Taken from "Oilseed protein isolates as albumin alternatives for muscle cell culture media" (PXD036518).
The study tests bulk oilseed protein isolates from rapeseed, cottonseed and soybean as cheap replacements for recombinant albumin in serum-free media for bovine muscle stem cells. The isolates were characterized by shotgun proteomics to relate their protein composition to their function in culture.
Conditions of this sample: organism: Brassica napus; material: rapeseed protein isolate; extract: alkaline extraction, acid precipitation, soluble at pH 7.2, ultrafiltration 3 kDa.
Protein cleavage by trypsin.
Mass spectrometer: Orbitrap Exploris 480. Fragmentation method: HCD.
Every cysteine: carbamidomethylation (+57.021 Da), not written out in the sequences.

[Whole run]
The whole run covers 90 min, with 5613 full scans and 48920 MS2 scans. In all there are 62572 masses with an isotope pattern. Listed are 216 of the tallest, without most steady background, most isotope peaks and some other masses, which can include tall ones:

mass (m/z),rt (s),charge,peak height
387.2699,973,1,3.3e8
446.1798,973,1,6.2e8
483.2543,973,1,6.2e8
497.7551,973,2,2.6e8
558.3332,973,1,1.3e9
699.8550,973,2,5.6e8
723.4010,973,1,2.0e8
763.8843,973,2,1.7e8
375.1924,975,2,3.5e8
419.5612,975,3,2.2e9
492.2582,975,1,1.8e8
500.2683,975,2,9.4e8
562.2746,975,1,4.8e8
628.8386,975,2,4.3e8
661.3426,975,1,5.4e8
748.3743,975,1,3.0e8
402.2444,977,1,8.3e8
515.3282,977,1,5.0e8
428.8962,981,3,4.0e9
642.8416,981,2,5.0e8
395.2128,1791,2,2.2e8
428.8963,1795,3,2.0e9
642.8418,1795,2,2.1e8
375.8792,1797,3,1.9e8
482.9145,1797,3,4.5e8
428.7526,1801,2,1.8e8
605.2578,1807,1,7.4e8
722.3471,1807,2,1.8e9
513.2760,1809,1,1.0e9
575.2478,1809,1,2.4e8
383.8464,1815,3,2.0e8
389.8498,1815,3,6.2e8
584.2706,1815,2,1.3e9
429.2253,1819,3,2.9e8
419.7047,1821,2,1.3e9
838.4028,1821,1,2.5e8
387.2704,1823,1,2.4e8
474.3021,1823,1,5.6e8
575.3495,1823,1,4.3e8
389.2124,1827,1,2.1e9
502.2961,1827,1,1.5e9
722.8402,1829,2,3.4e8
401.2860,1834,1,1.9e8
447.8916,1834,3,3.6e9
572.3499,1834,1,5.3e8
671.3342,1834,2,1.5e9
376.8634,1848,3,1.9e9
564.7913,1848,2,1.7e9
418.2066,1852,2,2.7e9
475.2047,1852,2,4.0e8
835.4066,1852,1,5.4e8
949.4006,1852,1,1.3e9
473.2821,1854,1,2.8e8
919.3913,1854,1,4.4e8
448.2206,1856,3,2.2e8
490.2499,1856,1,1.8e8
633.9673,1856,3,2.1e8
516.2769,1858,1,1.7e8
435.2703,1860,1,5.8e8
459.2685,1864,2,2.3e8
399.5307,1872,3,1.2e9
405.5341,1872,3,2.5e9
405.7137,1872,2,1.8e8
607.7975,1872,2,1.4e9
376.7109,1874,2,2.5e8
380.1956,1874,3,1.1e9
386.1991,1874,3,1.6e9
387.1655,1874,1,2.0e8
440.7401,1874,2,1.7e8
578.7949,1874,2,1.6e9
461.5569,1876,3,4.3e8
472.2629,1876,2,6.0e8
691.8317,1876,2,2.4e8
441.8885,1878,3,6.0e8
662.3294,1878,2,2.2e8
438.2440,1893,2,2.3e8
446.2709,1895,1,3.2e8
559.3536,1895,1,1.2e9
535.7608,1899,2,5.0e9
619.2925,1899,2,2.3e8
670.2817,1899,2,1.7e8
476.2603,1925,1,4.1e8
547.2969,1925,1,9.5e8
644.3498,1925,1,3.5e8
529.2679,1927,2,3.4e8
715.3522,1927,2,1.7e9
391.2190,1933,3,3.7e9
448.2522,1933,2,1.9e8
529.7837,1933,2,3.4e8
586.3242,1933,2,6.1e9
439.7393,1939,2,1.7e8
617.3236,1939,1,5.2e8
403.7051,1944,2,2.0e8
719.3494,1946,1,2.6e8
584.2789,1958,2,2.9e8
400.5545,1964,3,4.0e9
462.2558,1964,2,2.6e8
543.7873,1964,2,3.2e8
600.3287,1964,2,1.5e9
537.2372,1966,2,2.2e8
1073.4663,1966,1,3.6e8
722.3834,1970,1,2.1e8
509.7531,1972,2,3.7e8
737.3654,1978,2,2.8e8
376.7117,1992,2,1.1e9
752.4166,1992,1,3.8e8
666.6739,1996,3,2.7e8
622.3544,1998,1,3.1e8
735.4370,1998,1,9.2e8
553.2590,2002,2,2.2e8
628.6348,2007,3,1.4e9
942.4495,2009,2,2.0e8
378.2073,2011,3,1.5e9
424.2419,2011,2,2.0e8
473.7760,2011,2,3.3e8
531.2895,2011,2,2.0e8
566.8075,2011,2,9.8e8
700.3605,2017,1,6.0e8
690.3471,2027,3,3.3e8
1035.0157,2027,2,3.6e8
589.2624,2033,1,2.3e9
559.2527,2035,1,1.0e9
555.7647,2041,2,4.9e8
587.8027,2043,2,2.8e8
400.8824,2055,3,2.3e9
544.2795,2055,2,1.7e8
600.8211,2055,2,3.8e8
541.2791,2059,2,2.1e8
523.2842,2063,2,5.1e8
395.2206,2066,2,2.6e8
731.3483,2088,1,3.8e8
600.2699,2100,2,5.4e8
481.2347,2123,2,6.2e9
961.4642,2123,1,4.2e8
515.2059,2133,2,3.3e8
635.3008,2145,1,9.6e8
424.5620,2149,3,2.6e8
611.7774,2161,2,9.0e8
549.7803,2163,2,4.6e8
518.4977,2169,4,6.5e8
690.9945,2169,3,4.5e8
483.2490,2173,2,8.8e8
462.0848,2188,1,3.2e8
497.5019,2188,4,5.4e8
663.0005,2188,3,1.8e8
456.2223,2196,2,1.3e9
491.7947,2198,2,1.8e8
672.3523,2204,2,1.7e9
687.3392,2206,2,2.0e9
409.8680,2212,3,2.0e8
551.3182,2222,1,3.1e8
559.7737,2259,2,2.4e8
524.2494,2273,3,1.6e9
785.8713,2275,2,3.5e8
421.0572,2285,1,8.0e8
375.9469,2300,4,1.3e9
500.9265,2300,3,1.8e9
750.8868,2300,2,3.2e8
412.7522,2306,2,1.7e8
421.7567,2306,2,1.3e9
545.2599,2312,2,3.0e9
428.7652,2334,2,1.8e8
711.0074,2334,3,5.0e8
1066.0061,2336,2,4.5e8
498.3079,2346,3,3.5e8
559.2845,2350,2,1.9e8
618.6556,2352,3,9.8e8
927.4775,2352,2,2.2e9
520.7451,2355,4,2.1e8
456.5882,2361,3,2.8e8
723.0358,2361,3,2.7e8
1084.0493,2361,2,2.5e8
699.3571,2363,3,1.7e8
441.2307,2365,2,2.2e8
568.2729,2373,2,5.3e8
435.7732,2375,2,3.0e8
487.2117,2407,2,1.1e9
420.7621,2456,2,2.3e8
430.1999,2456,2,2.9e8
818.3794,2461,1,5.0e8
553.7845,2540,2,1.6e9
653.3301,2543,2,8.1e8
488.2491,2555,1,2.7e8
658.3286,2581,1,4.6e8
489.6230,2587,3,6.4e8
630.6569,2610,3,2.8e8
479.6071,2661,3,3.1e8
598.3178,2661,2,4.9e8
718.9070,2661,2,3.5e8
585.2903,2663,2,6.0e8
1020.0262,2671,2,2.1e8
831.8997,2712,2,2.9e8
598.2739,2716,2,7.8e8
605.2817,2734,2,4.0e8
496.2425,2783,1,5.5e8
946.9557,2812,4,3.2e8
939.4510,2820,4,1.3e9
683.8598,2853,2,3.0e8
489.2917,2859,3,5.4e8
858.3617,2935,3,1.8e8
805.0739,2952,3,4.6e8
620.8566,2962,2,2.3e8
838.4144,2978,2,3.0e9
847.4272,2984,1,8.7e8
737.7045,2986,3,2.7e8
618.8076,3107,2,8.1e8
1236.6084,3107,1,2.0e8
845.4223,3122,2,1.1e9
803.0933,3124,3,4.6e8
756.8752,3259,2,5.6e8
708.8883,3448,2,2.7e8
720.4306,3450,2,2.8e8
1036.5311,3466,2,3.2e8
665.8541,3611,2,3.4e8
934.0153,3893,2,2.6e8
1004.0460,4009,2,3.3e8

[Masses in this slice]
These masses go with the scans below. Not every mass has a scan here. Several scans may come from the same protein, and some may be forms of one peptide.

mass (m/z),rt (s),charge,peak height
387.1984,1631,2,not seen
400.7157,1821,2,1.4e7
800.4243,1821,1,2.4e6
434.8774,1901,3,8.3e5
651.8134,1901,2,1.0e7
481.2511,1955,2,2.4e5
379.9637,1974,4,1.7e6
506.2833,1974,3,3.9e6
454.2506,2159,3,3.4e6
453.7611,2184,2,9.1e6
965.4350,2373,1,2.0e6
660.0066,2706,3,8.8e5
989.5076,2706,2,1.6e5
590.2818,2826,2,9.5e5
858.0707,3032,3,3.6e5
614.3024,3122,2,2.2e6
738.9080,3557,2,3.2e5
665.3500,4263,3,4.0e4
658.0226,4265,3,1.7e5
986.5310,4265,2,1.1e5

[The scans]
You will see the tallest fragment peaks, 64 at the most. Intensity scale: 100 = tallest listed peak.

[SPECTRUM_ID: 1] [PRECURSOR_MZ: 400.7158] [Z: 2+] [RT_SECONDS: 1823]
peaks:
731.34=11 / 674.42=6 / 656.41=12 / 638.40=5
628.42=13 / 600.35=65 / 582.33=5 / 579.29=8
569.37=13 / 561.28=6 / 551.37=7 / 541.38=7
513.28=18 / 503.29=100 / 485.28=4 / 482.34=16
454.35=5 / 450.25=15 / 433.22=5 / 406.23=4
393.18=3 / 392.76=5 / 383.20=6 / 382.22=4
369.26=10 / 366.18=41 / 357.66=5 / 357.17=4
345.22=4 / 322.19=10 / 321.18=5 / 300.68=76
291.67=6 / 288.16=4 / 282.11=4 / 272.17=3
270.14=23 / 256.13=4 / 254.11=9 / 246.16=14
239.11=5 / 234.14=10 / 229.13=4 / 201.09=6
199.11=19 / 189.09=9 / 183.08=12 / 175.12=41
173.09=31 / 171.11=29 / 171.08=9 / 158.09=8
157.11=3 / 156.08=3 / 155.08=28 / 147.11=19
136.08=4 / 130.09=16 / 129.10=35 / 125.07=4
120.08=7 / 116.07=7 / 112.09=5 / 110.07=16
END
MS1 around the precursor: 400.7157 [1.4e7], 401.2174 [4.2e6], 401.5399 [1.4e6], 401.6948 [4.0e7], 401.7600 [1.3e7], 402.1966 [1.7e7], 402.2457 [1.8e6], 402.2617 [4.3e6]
Annotation: 175.12 (y1); 246.16 (y2); 345.22 (y3); 503.29 (y5); 600.35 (y6); 300.68 (y6++); 201.09 (b2); 157.11 (y1-H2O); 158.09 (y1-NH3); 229.13 (y2-NH3); 485.28 (y5-H2O); 582.33 (y6-H2O); 291.67 (y6-H2O++); 183.08 (b2-H2O); 173.09 (a2); 270.14 (a3); 171.11 (int. VA); 199.11 (int. PT); 256.13 (int. PTG); 112.09 (immonium R-NH3)
Assignment: EAPTGVAR (fairly confident, 85%)

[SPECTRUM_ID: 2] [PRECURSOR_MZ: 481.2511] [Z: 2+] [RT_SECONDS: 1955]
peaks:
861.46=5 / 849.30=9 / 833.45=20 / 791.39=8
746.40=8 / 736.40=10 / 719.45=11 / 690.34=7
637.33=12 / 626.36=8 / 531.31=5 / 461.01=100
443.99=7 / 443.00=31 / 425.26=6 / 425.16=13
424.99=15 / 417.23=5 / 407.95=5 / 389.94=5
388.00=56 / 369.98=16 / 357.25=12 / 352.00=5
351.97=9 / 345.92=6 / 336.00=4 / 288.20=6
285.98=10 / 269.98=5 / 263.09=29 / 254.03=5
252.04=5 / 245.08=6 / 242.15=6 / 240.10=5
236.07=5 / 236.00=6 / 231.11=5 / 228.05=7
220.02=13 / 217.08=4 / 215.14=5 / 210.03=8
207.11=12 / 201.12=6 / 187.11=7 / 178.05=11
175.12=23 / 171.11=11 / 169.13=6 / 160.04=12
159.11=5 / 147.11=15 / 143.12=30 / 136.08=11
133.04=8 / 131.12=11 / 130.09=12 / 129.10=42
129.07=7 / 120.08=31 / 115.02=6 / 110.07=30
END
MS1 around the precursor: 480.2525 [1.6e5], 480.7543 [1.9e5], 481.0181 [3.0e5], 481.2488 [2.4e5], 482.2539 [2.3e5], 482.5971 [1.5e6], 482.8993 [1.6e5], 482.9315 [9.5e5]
Annotation: 175.12 (y1); 690.34 (y6); 791.39 (y7); 171.11 (b2); 143.12 (a2)
Assignment: VATSLDEAR (fairly confident, 90%)

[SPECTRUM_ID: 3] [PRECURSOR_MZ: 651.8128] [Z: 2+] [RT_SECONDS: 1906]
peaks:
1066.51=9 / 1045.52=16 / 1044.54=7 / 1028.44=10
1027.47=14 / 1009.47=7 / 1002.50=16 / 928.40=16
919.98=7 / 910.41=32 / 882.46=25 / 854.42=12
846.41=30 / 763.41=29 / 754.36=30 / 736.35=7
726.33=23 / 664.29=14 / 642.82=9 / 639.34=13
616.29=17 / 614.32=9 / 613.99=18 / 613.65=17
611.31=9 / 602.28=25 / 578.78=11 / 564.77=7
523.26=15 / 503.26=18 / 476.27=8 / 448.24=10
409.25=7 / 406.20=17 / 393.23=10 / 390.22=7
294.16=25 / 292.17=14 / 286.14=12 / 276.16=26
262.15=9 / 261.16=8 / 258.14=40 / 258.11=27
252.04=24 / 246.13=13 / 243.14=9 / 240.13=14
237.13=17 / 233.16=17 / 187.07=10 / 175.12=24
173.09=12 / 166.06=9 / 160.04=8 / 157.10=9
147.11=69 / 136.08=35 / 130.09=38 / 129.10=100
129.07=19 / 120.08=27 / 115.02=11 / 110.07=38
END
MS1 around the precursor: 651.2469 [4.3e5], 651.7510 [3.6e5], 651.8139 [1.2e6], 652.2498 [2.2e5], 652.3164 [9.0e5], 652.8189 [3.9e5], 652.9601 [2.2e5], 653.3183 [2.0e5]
Annotation: 147.11 (y1); 276.16 (y2); 476.27 (y4); 639.34 (y5); 754.36 (y6); 882.46 (y7); 1045.52 (y8); 523.26 (y8++); 616.29 (y10++); 129.07 (b2); 258.11 (b3); 664.29 (b6); 928.40 (b8); 1027.47 (b9); 129.10 (y1-H2O); 130.09 (y1-NH3); 258.14 (y2-H2O); 736.35 (y6-H2O); 578.78 (y9-H2O++); 1009.47 (b9-H2O); 642.82 (precursor-H2O++); 187.07 (int. GE); 292.17 (int. YK); 136.08 (immonium Y)
Assignment: AGEYKDYTVEK (confident, 99%)

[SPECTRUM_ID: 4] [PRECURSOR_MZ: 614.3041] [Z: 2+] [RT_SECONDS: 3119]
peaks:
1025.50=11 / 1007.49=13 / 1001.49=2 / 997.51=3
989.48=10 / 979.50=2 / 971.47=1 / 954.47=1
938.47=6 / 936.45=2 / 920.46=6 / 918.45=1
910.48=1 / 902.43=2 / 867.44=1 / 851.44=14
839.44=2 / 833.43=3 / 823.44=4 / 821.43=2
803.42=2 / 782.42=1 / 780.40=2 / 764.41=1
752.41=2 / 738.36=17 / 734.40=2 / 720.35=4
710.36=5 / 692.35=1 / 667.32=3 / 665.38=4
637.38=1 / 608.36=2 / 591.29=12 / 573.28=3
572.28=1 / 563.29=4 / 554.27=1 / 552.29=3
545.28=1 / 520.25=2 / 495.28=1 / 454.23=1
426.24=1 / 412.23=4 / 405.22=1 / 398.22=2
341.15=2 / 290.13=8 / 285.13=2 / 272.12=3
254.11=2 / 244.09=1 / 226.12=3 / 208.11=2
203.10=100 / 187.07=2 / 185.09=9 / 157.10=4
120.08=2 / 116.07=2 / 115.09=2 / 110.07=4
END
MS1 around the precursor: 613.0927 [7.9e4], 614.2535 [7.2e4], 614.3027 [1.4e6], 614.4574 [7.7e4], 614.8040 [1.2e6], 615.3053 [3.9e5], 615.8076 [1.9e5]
Annotation: 116.07 (y1); 203.10 (y2); 290.13 (y3); 918.45 (y8); 938.47 (b8); 1025.50 (b9); 185.09 (y2-H2O); 272.12 (y3-H2O); 920.46 (b8-H2O); 1007.49 (b9-H2O); 910.48 (a8); 997.51 (a9)
Assignment: VE[Dehydrated]VDPRM[Oxidation]ISSP (leaning, 65%); else VEVD[Dehydrated]PRM[Oxidation]ISSP (doubtful, 15%); else VE[Dehydrated]VDP[Oxidation]RMISSP (doubtful, 10%)
The fragments leave the site open.

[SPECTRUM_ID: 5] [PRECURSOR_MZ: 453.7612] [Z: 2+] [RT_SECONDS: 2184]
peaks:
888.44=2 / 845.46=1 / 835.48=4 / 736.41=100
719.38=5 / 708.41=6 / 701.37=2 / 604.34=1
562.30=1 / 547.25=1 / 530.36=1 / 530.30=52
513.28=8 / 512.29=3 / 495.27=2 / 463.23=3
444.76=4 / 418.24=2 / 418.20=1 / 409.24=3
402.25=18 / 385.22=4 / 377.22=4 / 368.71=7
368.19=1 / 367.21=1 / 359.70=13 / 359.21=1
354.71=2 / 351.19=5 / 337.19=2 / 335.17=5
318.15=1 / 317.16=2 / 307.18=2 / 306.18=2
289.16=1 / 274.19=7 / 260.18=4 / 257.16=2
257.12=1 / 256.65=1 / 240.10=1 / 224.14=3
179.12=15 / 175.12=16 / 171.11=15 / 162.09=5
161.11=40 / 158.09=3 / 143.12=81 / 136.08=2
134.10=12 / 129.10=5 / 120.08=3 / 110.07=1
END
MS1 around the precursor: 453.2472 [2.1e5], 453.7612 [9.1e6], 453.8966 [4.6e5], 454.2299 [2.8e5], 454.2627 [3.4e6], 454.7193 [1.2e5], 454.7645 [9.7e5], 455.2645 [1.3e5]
Annotation: 175.12 (y1); 289.16 (y2); 402.25 (y3); 530.30 (y4); 377.22 (b3); 158.09 (y1-NH3); 385.22 (y3-NH3); 512.29 (y4-H2O); 513.28 (y4-NH3); 307.18 (y5-H2O++); 359.21 (b3-H2O); 444.76 (precursor-H2O++); 120.08 (immonium F)
Assignment: KFTQLNR (tentative, 55%); else KTFQLNR (doubtful, 35%)
Different peptides fit this precursor.

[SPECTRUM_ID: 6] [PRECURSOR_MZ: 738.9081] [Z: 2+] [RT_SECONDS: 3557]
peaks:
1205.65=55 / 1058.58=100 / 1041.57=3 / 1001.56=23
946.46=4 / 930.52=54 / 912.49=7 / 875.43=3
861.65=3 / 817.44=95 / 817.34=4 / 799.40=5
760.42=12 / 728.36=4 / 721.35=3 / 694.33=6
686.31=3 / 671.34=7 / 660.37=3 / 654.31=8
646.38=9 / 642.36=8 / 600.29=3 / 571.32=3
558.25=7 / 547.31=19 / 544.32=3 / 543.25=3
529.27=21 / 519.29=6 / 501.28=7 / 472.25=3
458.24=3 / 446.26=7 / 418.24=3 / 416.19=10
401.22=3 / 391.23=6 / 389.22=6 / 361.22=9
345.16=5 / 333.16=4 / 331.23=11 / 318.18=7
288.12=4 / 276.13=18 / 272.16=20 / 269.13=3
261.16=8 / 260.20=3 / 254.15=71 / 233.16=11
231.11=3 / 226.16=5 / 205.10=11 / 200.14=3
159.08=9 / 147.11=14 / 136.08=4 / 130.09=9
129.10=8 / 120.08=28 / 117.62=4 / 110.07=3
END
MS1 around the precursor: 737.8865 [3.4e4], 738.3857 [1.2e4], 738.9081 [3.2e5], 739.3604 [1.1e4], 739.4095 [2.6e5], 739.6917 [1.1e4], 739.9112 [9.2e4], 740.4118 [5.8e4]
Annotation: 147.11 (y1); 260.20 (y2); 331.23 (y3); 446.26 (y4); 547.31 (y5); 646.38 (y6); 760.42 (y7); 817.44 (y8); 930.52 (y9); 1001.56 (y10); 501.28 (y10++); 1058.58 (y11); 1205.65 (y12); 159.08 (b2); 272.16 (b3); 660.37 (b7); 129.10 (y1-H2O); 130.09 (y1-NH3); 254.15 (b3-H2O); 401.22 (b4-H2O); 458.24 (b5-H2O); 529.27 (b6-H2O); 642.36 (b7-H2O); 912.49 (b10-H2O); 205.10 (int. FG); 233.16 (int. IF-CO); 261.16 (int. IF); 276.13 (int. FGA); 288.12 (int. TDA); 318.18 (int. IFG); 389.22 (int. IFGA); 120.08 (immonium F)
Assignment: GTIFGALGNVTDAIK (confident, 99%)

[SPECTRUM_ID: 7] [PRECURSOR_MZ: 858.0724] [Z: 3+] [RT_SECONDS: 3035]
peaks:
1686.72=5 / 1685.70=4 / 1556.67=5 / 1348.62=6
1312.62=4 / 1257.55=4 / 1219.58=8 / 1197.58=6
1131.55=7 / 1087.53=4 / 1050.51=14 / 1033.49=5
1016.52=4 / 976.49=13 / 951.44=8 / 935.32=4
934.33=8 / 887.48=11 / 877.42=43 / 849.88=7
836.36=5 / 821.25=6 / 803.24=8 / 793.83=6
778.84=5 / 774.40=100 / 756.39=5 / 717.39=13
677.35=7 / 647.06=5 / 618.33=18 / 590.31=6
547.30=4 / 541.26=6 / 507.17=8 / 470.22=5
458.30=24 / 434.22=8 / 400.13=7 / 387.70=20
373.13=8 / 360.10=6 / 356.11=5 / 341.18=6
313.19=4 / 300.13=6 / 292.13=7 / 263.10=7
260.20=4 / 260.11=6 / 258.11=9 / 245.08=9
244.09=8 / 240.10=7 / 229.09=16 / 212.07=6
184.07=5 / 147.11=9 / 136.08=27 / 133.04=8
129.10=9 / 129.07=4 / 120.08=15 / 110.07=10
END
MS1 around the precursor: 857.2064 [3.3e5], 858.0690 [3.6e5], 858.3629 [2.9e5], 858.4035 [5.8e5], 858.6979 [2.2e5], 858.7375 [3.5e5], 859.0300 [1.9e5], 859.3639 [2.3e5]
Annotation: 147.11 (y1); 434.22 (y4); 590.31 (y6); 677.35 (y7); 774.40 (y8); 387.70 (y8++); 887.48 (y9); 1016.52 (y10); 1131.55 (y11); 229.09 (b2); 300.13 (b3); 951.44 (b9); 1050.51 (b10); 1197.58 (b11); 1556.67 (b14); 778.84 (b14++); 1685.70 (b15); 129.10 (y1-H2O); 756.39 (y8-H2O); 212.07 (b2-NH3); 1033.49 (b10-NH3); 129.07 (int. AG); 245.08 (int. DE); 263.10 (int. FD); 313.19 (int. NVV); 341.18 (int. PSGV); 360.10 (int. DED); 470.22 (int. PSGVE); 507.17 (int. FDED); 541.26 (int. PSGVEA); 547.30 (int. PHNVV); 110.07 (immonium H); 120.08 (immonium F); 1686.72 (b15 iso1)
Assignment: NNAGFPHNVVFDEDEIPSGVEASK (confident, 99%)
Apparently also in the isolation window: EQCCNELYQEDQVCVCPTLK, charge 3, m/z 858.36; its peaks: 258.11 (b2); 260.20 (y2); 458.30 (y4); 618.33 (y5); 717.39 (y6); 821.25 (b6); 877.42 (y7); 934.33 (b7); 976.49 (y8); 1219.58 (y10); 1348.62 (y11)

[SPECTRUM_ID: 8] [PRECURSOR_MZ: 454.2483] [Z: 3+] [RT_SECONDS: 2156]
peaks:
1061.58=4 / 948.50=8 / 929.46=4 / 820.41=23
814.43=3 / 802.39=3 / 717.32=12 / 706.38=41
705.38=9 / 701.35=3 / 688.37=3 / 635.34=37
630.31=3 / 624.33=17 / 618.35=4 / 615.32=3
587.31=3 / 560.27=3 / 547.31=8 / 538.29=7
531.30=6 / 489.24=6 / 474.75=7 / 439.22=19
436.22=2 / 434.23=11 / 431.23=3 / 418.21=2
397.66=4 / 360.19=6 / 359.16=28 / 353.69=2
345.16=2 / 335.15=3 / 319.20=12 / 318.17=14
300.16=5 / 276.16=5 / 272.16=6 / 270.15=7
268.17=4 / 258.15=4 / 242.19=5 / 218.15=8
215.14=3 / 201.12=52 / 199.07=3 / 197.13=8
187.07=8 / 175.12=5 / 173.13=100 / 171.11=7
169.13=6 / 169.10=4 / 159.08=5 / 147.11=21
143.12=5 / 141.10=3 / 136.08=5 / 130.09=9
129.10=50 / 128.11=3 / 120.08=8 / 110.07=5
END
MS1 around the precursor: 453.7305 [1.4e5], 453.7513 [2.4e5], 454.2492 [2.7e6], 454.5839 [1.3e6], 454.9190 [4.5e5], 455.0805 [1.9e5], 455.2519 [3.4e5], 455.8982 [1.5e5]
Annotation: 147.11 (y1); 218.15 (y2); 319.20 (y3); 434.23 (y4); 547.31 (y5); 618.35 (y6); 705.38 (y7); 820.41 (y8); 948.50 (y9); 474.75 (y9++); 1061.58 (y10); 531.30 (y10++); 624.33 (y12++); 171.11 (b2); 300.16 (b3); 814.43 (b8); 129.10 (y1-H2O); 130.09 (y1-NH3); 201.12 (y2-NH3); 802.39 (y8-H2O); 615.32 (y12-H2O++); 143.12 (a2); 272.16 (a3)
Assignment: LGELKDSAIDTAK (confident, 99%)

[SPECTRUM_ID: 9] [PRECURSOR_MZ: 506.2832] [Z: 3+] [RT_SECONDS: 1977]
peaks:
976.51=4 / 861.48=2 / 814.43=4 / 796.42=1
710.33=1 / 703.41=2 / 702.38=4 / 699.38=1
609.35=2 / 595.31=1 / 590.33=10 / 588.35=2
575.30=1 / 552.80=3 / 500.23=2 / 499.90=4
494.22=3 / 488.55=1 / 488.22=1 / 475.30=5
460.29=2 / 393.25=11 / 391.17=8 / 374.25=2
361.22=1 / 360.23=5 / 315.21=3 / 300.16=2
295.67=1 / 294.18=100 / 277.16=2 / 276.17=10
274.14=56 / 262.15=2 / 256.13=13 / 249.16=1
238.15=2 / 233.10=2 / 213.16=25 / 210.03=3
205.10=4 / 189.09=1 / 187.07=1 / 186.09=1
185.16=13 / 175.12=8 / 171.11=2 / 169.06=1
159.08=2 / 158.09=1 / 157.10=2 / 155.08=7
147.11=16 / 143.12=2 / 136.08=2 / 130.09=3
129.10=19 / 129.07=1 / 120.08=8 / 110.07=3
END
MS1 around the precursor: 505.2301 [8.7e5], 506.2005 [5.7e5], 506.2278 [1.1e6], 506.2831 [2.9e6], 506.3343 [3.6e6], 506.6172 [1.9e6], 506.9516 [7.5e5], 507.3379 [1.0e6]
Against scan 8, the neutral mass is about 156.10 Da heavier. The peaks in common include that scan's b2, b3 and b8. Shifted by that mass: scan 8's y2 to 374.25 (y3 here), y3 to 475.30 (y4 here), y4 to 590.33 (y5 here), y5 to 703.41 (y6 here), y7 to 861.48 (y8 here).
Annotation: 175.12 (y1); 374.25 (y3); 475.30 (y4); 238.15 (y4++); 590.33 (y5); 295.67 (y5++); 703.41 (y6); 861.48 (y8); 976.51 (y9); 552.80 (y10++); 609.35 (y11++); 702.38 (y13++); 171.11 (b2); 300.16 (b3); 814.43 (b8); 158.09 (y1-NH3); 796.42 (b8-H2O); 143.12 (a2)
Assignment: LGELKDSAIDTAKR (fairly confident, 90%)

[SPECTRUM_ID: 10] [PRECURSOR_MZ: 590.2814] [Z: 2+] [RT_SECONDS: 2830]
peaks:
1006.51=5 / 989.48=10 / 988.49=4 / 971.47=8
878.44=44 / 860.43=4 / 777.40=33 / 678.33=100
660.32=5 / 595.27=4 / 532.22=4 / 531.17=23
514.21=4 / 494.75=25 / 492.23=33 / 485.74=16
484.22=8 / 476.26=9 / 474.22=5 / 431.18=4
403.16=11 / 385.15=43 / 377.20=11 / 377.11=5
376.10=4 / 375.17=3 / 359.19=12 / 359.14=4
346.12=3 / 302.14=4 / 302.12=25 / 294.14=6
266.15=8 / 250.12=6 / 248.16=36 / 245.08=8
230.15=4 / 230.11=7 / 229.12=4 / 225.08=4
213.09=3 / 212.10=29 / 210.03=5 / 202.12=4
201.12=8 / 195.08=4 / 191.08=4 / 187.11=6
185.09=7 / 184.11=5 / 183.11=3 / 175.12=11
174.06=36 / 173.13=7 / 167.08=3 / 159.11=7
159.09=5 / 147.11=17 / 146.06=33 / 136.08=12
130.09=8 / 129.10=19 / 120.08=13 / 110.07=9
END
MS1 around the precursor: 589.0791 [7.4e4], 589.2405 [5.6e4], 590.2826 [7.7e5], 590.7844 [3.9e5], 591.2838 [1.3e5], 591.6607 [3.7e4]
Annotation: 147.11 (y1); 248.16 (y2); 377.20 (y3); 492.23 (y4); 678.33 (y6); 777.40 (y7); 878.44 (y8); 1006.51 (y9); 174.06 (b1); 302.12 (b2); 403.16 (b3); 129.10 (y1-H2O); 130.09 (y1-NH3); 230.15 (y2-H2O); 359.19 (y3-H2O); 474.22 (y4-H2O); 660.32 (y6-H2O); 860.43 (y8-H2O); 988.49 (y9-H2O); 989.48 (y9-NH3); 494.75 (y9-H2O++); 385.15 (b3-H2O); 484.22 (b4-H2O); 146.06 (a1); 375.17 (a3); 159.11 (int. VS-CO); 173.13 (int. TV-CO); 183.11 (int. TV-H2O); 187.11 (int. VS); 201.12 (int. TV); 202.12 (int. QT-CO); 212.10 (int. QT-H2O); 230.11 (int. QT); 245.08 (int. DE); 302.14 (int. SVD); 346.12 (int. DET); 431.18 (int. SVDE)
Assignment: [Acetyl]-MQTVSVDETK (confident, 99%)

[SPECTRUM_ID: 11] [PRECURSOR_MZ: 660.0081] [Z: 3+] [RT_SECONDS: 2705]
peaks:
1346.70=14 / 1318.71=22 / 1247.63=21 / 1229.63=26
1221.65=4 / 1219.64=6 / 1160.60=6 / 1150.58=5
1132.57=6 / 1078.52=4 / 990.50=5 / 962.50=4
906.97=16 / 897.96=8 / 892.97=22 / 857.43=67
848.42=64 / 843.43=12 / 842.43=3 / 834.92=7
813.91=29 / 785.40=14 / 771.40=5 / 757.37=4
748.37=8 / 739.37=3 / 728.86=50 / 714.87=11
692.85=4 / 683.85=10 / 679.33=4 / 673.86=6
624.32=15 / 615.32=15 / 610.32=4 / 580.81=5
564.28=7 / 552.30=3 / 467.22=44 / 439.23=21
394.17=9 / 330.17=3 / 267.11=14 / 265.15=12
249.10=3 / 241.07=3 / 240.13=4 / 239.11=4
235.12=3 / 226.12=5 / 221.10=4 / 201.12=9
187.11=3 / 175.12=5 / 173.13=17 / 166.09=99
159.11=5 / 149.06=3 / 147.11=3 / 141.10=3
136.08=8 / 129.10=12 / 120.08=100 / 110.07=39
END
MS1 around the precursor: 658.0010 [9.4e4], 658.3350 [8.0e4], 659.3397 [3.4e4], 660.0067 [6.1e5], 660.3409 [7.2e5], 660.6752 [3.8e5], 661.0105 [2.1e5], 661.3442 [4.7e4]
Annotation: 166.09 (y1); 265.15 (y2); 201.12 (b2); 330.17 (b3); 467.22 (b4); 564.28 (b5); 679.33 (b12++); 728.86 (b13++); 785.40 (b14++); 813.91 (b15++); 857.43 (b16++); 906.97 (b17++); 848.42 (b16-H2O++); 897.96 (b17-H2O++); 173.13 (a2); 439.23 (a4); 159.11 (int. SV-CO); 187.11 (int. SV); 235.12 (int. HP); 239.11 (int. EH-CO); 249.10 (int. EH-H2O); 267.11 (int. EH); 110.07 (immonium H); 120.08 (immonium F)
Assignment: TVEHPPEQERPGVIGSVF (confident, 99%)

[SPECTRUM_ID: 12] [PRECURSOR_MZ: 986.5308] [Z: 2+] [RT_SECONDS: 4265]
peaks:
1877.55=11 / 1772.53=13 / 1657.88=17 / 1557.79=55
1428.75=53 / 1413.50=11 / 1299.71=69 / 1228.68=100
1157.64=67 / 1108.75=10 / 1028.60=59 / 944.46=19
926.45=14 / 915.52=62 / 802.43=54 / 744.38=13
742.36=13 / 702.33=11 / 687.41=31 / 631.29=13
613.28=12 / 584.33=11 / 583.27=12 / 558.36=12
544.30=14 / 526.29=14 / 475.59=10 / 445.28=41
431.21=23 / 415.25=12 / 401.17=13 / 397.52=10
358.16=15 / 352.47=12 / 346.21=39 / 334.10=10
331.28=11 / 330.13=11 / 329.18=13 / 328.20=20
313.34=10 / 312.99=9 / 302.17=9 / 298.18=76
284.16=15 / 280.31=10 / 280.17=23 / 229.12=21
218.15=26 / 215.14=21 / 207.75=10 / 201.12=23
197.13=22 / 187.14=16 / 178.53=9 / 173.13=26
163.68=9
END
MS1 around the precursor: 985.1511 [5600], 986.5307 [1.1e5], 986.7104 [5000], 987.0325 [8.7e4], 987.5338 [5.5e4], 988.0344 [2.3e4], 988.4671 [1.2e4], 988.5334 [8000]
Annotation: 218.15 (y2); 346.21 (y3); 445.28 (y4); 558.36 (y5); 687.41 (y6); 802.43 (y7); 915.52 (y8); 1028.60 (y9); 1157.64 (y10); 1228.68 (y11); 1299.71 (y12); 1428.75 (y13); 1557.79 (y14); 215.14 (b2); 415.25 (b4); 544.30 (b5); 744.38 (b7); 944.46 (b9); 201.12 (y2-NH3); 328.20 (y3-H2O); 329.18 (y3-NH3); 197.13 (b2-H2O); 298.18 (b3-H2O); 526.29 (b5-H2O); 926.45 (b9-H2O); 187.14 (a2); 229.12 (int. VE); 284.16 (int. TTV-H2O); 302.17 (int. TTV); 330.13 (int. EEA); 358.16 (int. VEE); 401.17 (int. EEAA); 431.21 (int. TTVE)
Assignment: ITTVEEAAELIDELVQAK (confident, 99%)

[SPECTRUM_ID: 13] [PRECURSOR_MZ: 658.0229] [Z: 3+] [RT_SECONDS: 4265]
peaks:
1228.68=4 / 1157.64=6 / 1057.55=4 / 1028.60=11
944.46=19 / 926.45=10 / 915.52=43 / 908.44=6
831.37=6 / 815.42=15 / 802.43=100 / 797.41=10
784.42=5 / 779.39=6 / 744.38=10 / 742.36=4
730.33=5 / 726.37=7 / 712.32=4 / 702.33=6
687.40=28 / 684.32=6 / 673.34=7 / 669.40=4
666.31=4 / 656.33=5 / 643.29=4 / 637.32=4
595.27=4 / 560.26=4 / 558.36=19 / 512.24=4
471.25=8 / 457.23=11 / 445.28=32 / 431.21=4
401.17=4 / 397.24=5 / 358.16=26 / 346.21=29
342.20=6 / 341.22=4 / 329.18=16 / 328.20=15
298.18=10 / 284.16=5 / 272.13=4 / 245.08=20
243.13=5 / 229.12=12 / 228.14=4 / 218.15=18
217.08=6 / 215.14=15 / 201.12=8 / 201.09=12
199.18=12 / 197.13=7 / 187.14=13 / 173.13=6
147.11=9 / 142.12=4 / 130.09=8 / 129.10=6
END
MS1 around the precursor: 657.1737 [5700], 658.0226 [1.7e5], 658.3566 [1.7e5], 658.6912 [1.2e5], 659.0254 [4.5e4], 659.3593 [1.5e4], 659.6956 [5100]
Same neutral mass as scan 12, in a different charge state and at about the same time. Recurring here: that scan's y4, y5, y6, y7, y8, y9, y10 and y11.
Annotation: 147.11 (y1); 218.15 (y2); 346.21 (y3); 445.28 (y4); 558.36 (y5); 687.40 (y6); 802.43 (y7); 915.52 (y8); 1028.60 (y9); 1157.64 (y10); 1228.68 (y11); 215.14 (b2); 673.34 (b6); 744.38 (b7); 815.42 (b8); 944.46 (b9); 1057.55 (b10); 129.10 (y1-H2O); 130.09 (y1-NH3); 201.12 (y2-NH3); 328.20 (y3-H2O); 329.18 (y3-NH3); 669.40 (y6-H2O); 784.42 (y7-H2O); 197.13 (b2-H2O); 298.18 (b3-H2O); 397.24 (b4-H2O); 726.37 (b7-H2O); 797.41 (b8-H2O); 926.45 (b9-H2O); 187.14 (a2); 201.09 (int. EA); 217.08 (int. DE-CO); 228.14 (int. VQ); 229.12 (int. VE); 243.13 (int. EL); 245.08 (int. DE); 272.13 (int. EAA); 341.22 (int. LVQ); 342.20 (int. LID); 358.16 (int. VEE); 401.17 (int. EEAA); 431.21 (int. TTVE); 457.23 (int. DELV); 471.25 (int. ELID)
Assignment: ITTVEEAAELIDELVQAK (confident, 99%)

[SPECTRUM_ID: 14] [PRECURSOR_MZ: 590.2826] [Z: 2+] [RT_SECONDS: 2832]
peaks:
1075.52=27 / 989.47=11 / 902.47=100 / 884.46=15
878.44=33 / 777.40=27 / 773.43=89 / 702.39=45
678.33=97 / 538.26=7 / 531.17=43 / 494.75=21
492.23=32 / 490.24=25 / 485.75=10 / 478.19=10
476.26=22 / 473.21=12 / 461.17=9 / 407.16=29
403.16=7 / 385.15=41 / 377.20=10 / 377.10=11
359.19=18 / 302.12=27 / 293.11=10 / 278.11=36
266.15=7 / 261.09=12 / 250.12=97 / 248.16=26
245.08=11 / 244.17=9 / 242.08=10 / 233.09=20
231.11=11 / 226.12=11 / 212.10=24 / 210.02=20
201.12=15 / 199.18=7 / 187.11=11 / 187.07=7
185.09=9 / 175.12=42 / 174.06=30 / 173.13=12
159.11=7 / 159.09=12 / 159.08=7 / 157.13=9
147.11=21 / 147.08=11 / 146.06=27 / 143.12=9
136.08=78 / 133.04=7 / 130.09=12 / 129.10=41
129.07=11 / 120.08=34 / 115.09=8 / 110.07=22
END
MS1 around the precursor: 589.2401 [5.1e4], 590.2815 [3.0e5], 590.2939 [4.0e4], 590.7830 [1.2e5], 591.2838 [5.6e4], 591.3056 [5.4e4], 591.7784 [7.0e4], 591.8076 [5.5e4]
Same precursor as scan 10 and at about the same time. Recurring here: scan 10's b3, y1, y2, y3, y4, y6, y7 and y8.
Annotation: 147.11 (y1); 248.16 (y2); 377.20 (y3); 492.23 (y4); 678.33 (y6); 777.40 (y7); 878.44 (y8); 174.06 (b1); 302.12 (b2); 403.16 (b3); 129.10 (y1-H2O); 130.09 (y1-NH3); 359.19 (y3-H2O); 989.47 (y9-NH3); 494.75 (y9-H2O++); 385.15 (b3-H2O); 146.06 (a1)
Assignment: [Acetyl]-MQTVSVDETK (confident, 99%)

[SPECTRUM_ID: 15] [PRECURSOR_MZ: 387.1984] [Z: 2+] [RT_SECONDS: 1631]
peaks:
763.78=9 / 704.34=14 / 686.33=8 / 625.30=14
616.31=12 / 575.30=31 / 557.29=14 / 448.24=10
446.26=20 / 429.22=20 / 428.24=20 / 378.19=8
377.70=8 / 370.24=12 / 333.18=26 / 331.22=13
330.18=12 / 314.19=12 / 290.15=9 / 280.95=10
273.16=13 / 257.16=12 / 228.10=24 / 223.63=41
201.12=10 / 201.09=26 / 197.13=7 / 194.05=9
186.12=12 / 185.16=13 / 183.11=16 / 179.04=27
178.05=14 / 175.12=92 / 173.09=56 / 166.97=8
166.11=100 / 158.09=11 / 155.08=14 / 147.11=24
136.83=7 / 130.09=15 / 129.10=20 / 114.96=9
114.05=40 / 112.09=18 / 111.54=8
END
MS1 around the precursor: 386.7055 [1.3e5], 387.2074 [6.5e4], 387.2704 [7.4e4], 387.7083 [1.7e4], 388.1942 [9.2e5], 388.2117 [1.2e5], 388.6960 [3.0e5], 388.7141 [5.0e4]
Annotation: no assignments
Assignment: not identified

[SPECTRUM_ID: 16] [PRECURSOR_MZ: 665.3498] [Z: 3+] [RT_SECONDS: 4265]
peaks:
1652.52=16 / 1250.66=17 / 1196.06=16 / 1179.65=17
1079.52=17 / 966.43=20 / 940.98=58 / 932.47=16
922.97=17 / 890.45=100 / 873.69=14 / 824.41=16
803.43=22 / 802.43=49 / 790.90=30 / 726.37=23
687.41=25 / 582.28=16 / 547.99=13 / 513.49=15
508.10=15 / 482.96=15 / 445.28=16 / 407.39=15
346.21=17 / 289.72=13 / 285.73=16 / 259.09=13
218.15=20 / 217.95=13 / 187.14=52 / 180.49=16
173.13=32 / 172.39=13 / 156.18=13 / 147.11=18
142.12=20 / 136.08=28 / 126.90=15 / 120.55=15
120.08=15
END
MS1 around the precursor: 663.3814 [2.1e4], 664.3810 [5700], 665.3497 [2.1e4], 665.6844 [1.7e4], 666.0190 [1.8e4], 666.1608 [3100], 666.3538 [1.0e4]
Against scan 12, this peptide measures about 21.98 Da heavier. The peaks in common include that scan's y2, y3, y4, y6 and y7. Shifted by that mass: that scan's b9 to 966.43, y11 to 1250.66.
Annotation: 147.11 (y1); 218.15 (y2); 346.21 (y3); 445.28 (y4); 687.41 (y6); 802.43 (y7); 1250.66 (y11); 890.45 (y16++); 940.98 (y17++); 966.43 (b9); 1079.52 (b10); 932.47 (y17-NH3++); 726.37 (b7-H2O); 187.14 (a2); 259.09 (int. EE)
Assignment: ITTVEEAAELIDELVQAK, carrying a sodium ion in place of a proton (+21.982 Da) at an undetermined site (fairly confident, 90%)

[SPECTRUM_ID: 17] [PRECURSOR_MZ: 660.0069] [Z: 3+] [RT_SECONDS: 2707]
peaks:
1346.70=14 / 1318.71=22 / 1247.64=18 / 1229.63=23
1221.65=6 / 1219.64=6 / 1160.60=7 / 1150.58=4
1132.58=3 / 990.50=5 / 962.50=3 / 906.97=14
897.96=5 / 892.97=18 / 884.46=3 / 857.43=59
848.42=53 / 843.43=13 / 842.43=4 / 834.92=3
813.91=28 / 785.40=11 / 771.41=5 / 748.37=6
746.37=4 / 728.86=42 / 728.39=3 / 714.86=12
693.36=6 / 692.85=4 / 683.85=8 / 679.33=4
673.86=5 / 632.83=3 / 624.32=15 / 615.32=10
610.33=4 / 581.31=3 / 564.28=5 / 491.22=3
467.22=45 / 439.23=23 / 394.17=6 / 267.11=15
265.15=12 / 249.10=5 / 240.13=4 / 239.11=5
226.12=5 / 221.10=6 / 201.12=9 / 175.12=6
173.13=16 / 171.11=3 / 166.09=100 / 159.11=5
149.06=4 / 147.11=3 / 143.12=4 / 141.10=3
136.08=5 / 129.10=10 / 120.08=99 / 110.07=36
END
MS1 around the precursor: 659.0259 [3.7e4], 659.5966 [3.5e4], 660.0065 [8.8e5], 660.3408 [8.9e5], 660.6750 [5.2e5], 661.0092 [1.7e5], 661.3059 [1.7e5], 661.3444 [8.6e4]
The same precursor as scan 11 and at about the same time. The peaks in common include that scan's b12++, b13++, b14++, b15++, b16++, b17++, y1 and y2.
Annotation: 166.09 (y1); 265.15 (y2); 201.12 (b2); 467.22 (b4); 564.28 (b5); 679.33 (b12++); 728.86 (b13++); 785.40 (b14++); 813.91 (b15++); 857.43 (b16++); 906.97 (b17++); 848.42 (b16-H2O++); 897.96 (b17-H2O++); 173.13 (a2); 439.23 (a4); 143.12 (int. IG-CO); 171.11 (int. IG); 239.11 (int. EH-CO); 249.10 (int. EH-H2O); 267.11 (int. EH); 110.07 (immonium H); 120.08 (immonium F)
Assignment: TVEHPPEQERPGVIGSVF (confident, 99%)

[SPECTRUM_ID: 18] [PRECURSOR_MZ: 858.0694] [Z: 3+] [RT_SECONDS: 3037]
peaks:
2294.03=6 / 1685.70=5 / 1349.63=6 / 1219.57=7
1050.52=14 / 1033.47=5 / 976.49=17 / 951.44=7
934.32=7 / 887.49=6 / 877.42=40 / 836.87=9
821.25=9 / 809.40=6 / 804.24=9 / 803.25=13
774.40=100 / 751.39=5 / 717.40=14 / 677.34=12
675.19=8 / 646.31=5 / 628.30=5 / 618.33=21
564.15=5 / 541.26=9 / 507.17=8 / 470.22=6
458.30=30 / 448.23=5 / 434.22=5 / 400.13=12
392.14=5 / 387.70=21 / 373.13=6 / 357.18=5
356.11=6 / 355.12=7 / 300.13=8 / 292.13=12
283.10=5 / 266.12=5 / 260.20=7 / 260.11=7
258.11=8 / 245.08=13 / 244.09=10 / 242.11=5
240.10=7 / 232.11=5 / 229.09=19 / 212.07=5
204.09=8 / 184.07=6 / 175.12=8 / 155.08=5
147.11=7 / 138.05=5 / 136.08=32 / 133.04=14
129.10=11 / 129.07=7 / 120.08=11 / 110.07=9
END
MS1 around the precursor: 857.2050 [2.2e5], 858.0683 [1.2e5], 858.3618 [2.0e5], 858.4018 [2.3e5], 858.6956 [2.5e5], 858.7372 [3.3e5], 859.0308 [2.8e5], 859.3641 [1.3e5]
The same precursor as scan 7 and at about the same time. Recurring here: scan 7's b9, b10, y1, y4, y7, y8, y8++ and y9.
Annotation: 147.11 (y1); 434.22 (y4); 677.34 (y7); 774.40 (y8); 387.70 (y8++); 887.49 (y9); 229.09 (b2); 300.13 (b3); 951.44 (b9); 1050.52 (b10); 129.10 (y1-H2O); 212.07 (b2-NH3); 283.10 (b3-NH3); 242.11 (int. PSG); 357.18 (int. GVEA); 392.14 (int. FDE); 448.23 (int. PHNV); 470.22 (int. PSGVE); 507.17 (int. FDED); 541.26 (int. PSGVEA); 110.07 (immonium H); 120.08 (immonium F)
Assignment: NNAGFPHNVVFDEDEIPSGVEASK (fairly confident, 90%)
Apparently also in the isolation window: EQCCNELYQEDQVCVCPTLK, charge 3, m/z 858.36; its peaks: 258.11 (b2); 260.20 (y2); 458.30 (y4); 618.33 (y5); 717.40 (y6); 821.25 (b6); 877.42 (y7); 976.49 (y8); 1219.57 (y10)

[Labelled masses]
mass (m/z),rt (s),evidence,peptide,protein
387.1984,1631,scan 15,unlabelled,-
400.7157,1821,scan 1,EAPTGVAR,UMP kinase (A0A816LWA7)
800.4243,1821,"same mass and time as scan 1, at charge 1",EAPTGVAR,UMP kinase (A0A816LWA7)
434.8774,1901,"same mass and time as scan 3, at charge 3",AGEYKDYTVEK,hypothetical protein (A0A816JXF1)
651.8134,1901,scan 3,AGEYKDYTVEK,hypothetical protein (A0A816JXF1)
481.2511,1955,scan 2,VATSLDEAR,hypothetical protein (A0A816JXF1)
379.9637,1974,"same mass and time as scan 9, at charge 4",LGELKDSAIDTAKR,hypothetical protein (A0A816JXF1)
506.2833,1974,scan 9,LGELKDSAIDTAKR,hypothetical protein (A0A816JXF1)
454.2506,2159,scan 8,LGELKDSAIDTAK,hypothetical protein (A0A816JXF1)
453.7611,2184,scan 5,KFTQLNR (uncertain),"UMP kinase (A0A816LWA7), if the peptide is right"
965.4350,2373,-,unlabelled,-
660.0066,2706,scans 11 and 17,TVEHPPEQERPGVIGSVF,hypothetical protein (A0A816JXF1)
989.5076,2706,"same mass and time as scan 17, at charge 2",TVEHPPEQERPGVIGSVF,hypothetical protein (A0A816JXF1)
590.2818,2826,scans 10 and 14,[Acetyl]-MQTVSVDETK,UMP kinase (A0A816LWA7)
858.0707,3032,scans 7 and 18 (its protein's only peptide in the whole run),NNAGFPHNVVFDEDEIPSGVEASK,Plastocyanin (A0ABQ7YAE3) (rests on one peptide)
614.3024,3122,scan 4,VE[Dehydrated]VDPRM[Oxidation]ISSP (site uncertain),UMP kinase (A0A816LWA7)
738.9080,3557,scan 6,GTIFGALGNVTDAIK,hypothetical protein (A0A816JXF1)
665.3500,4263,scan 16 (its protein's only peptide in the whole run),ITTVEEAAELIDELVQAK with a sodium ion in place of a proton (+21.982 Da); the site is not settled,ACL1.A1 (rests on one peptide)
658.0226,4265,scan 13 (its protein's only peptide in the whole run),ITTVEEAAELIDELVQAK,ACL1.A1 (rests on one peptide)
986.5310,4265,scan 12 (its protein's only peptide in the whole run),ITTVEEAAELIDELVQAK,ACL1.A1 (rests on one peptide)

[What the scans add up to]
- Scans 1, 4, 10 and 14: 3 peptides of UMP kinase (DARMORV10_C05P58050.1, A0A816LWA7). These scans cover residues 512-521 and 645-663 of its 663 residues. Scan 5 may belong here too.
- Scans 2, 3, 6, 8, 9, 11 and 17: 6 peptides of hypothetical protein (DARMORV10_C04P65460.1, A0A816JXF1). These scans cover residues 43-60, 206-216, 228-241, 331-345 and 384-392 of its 398 residues.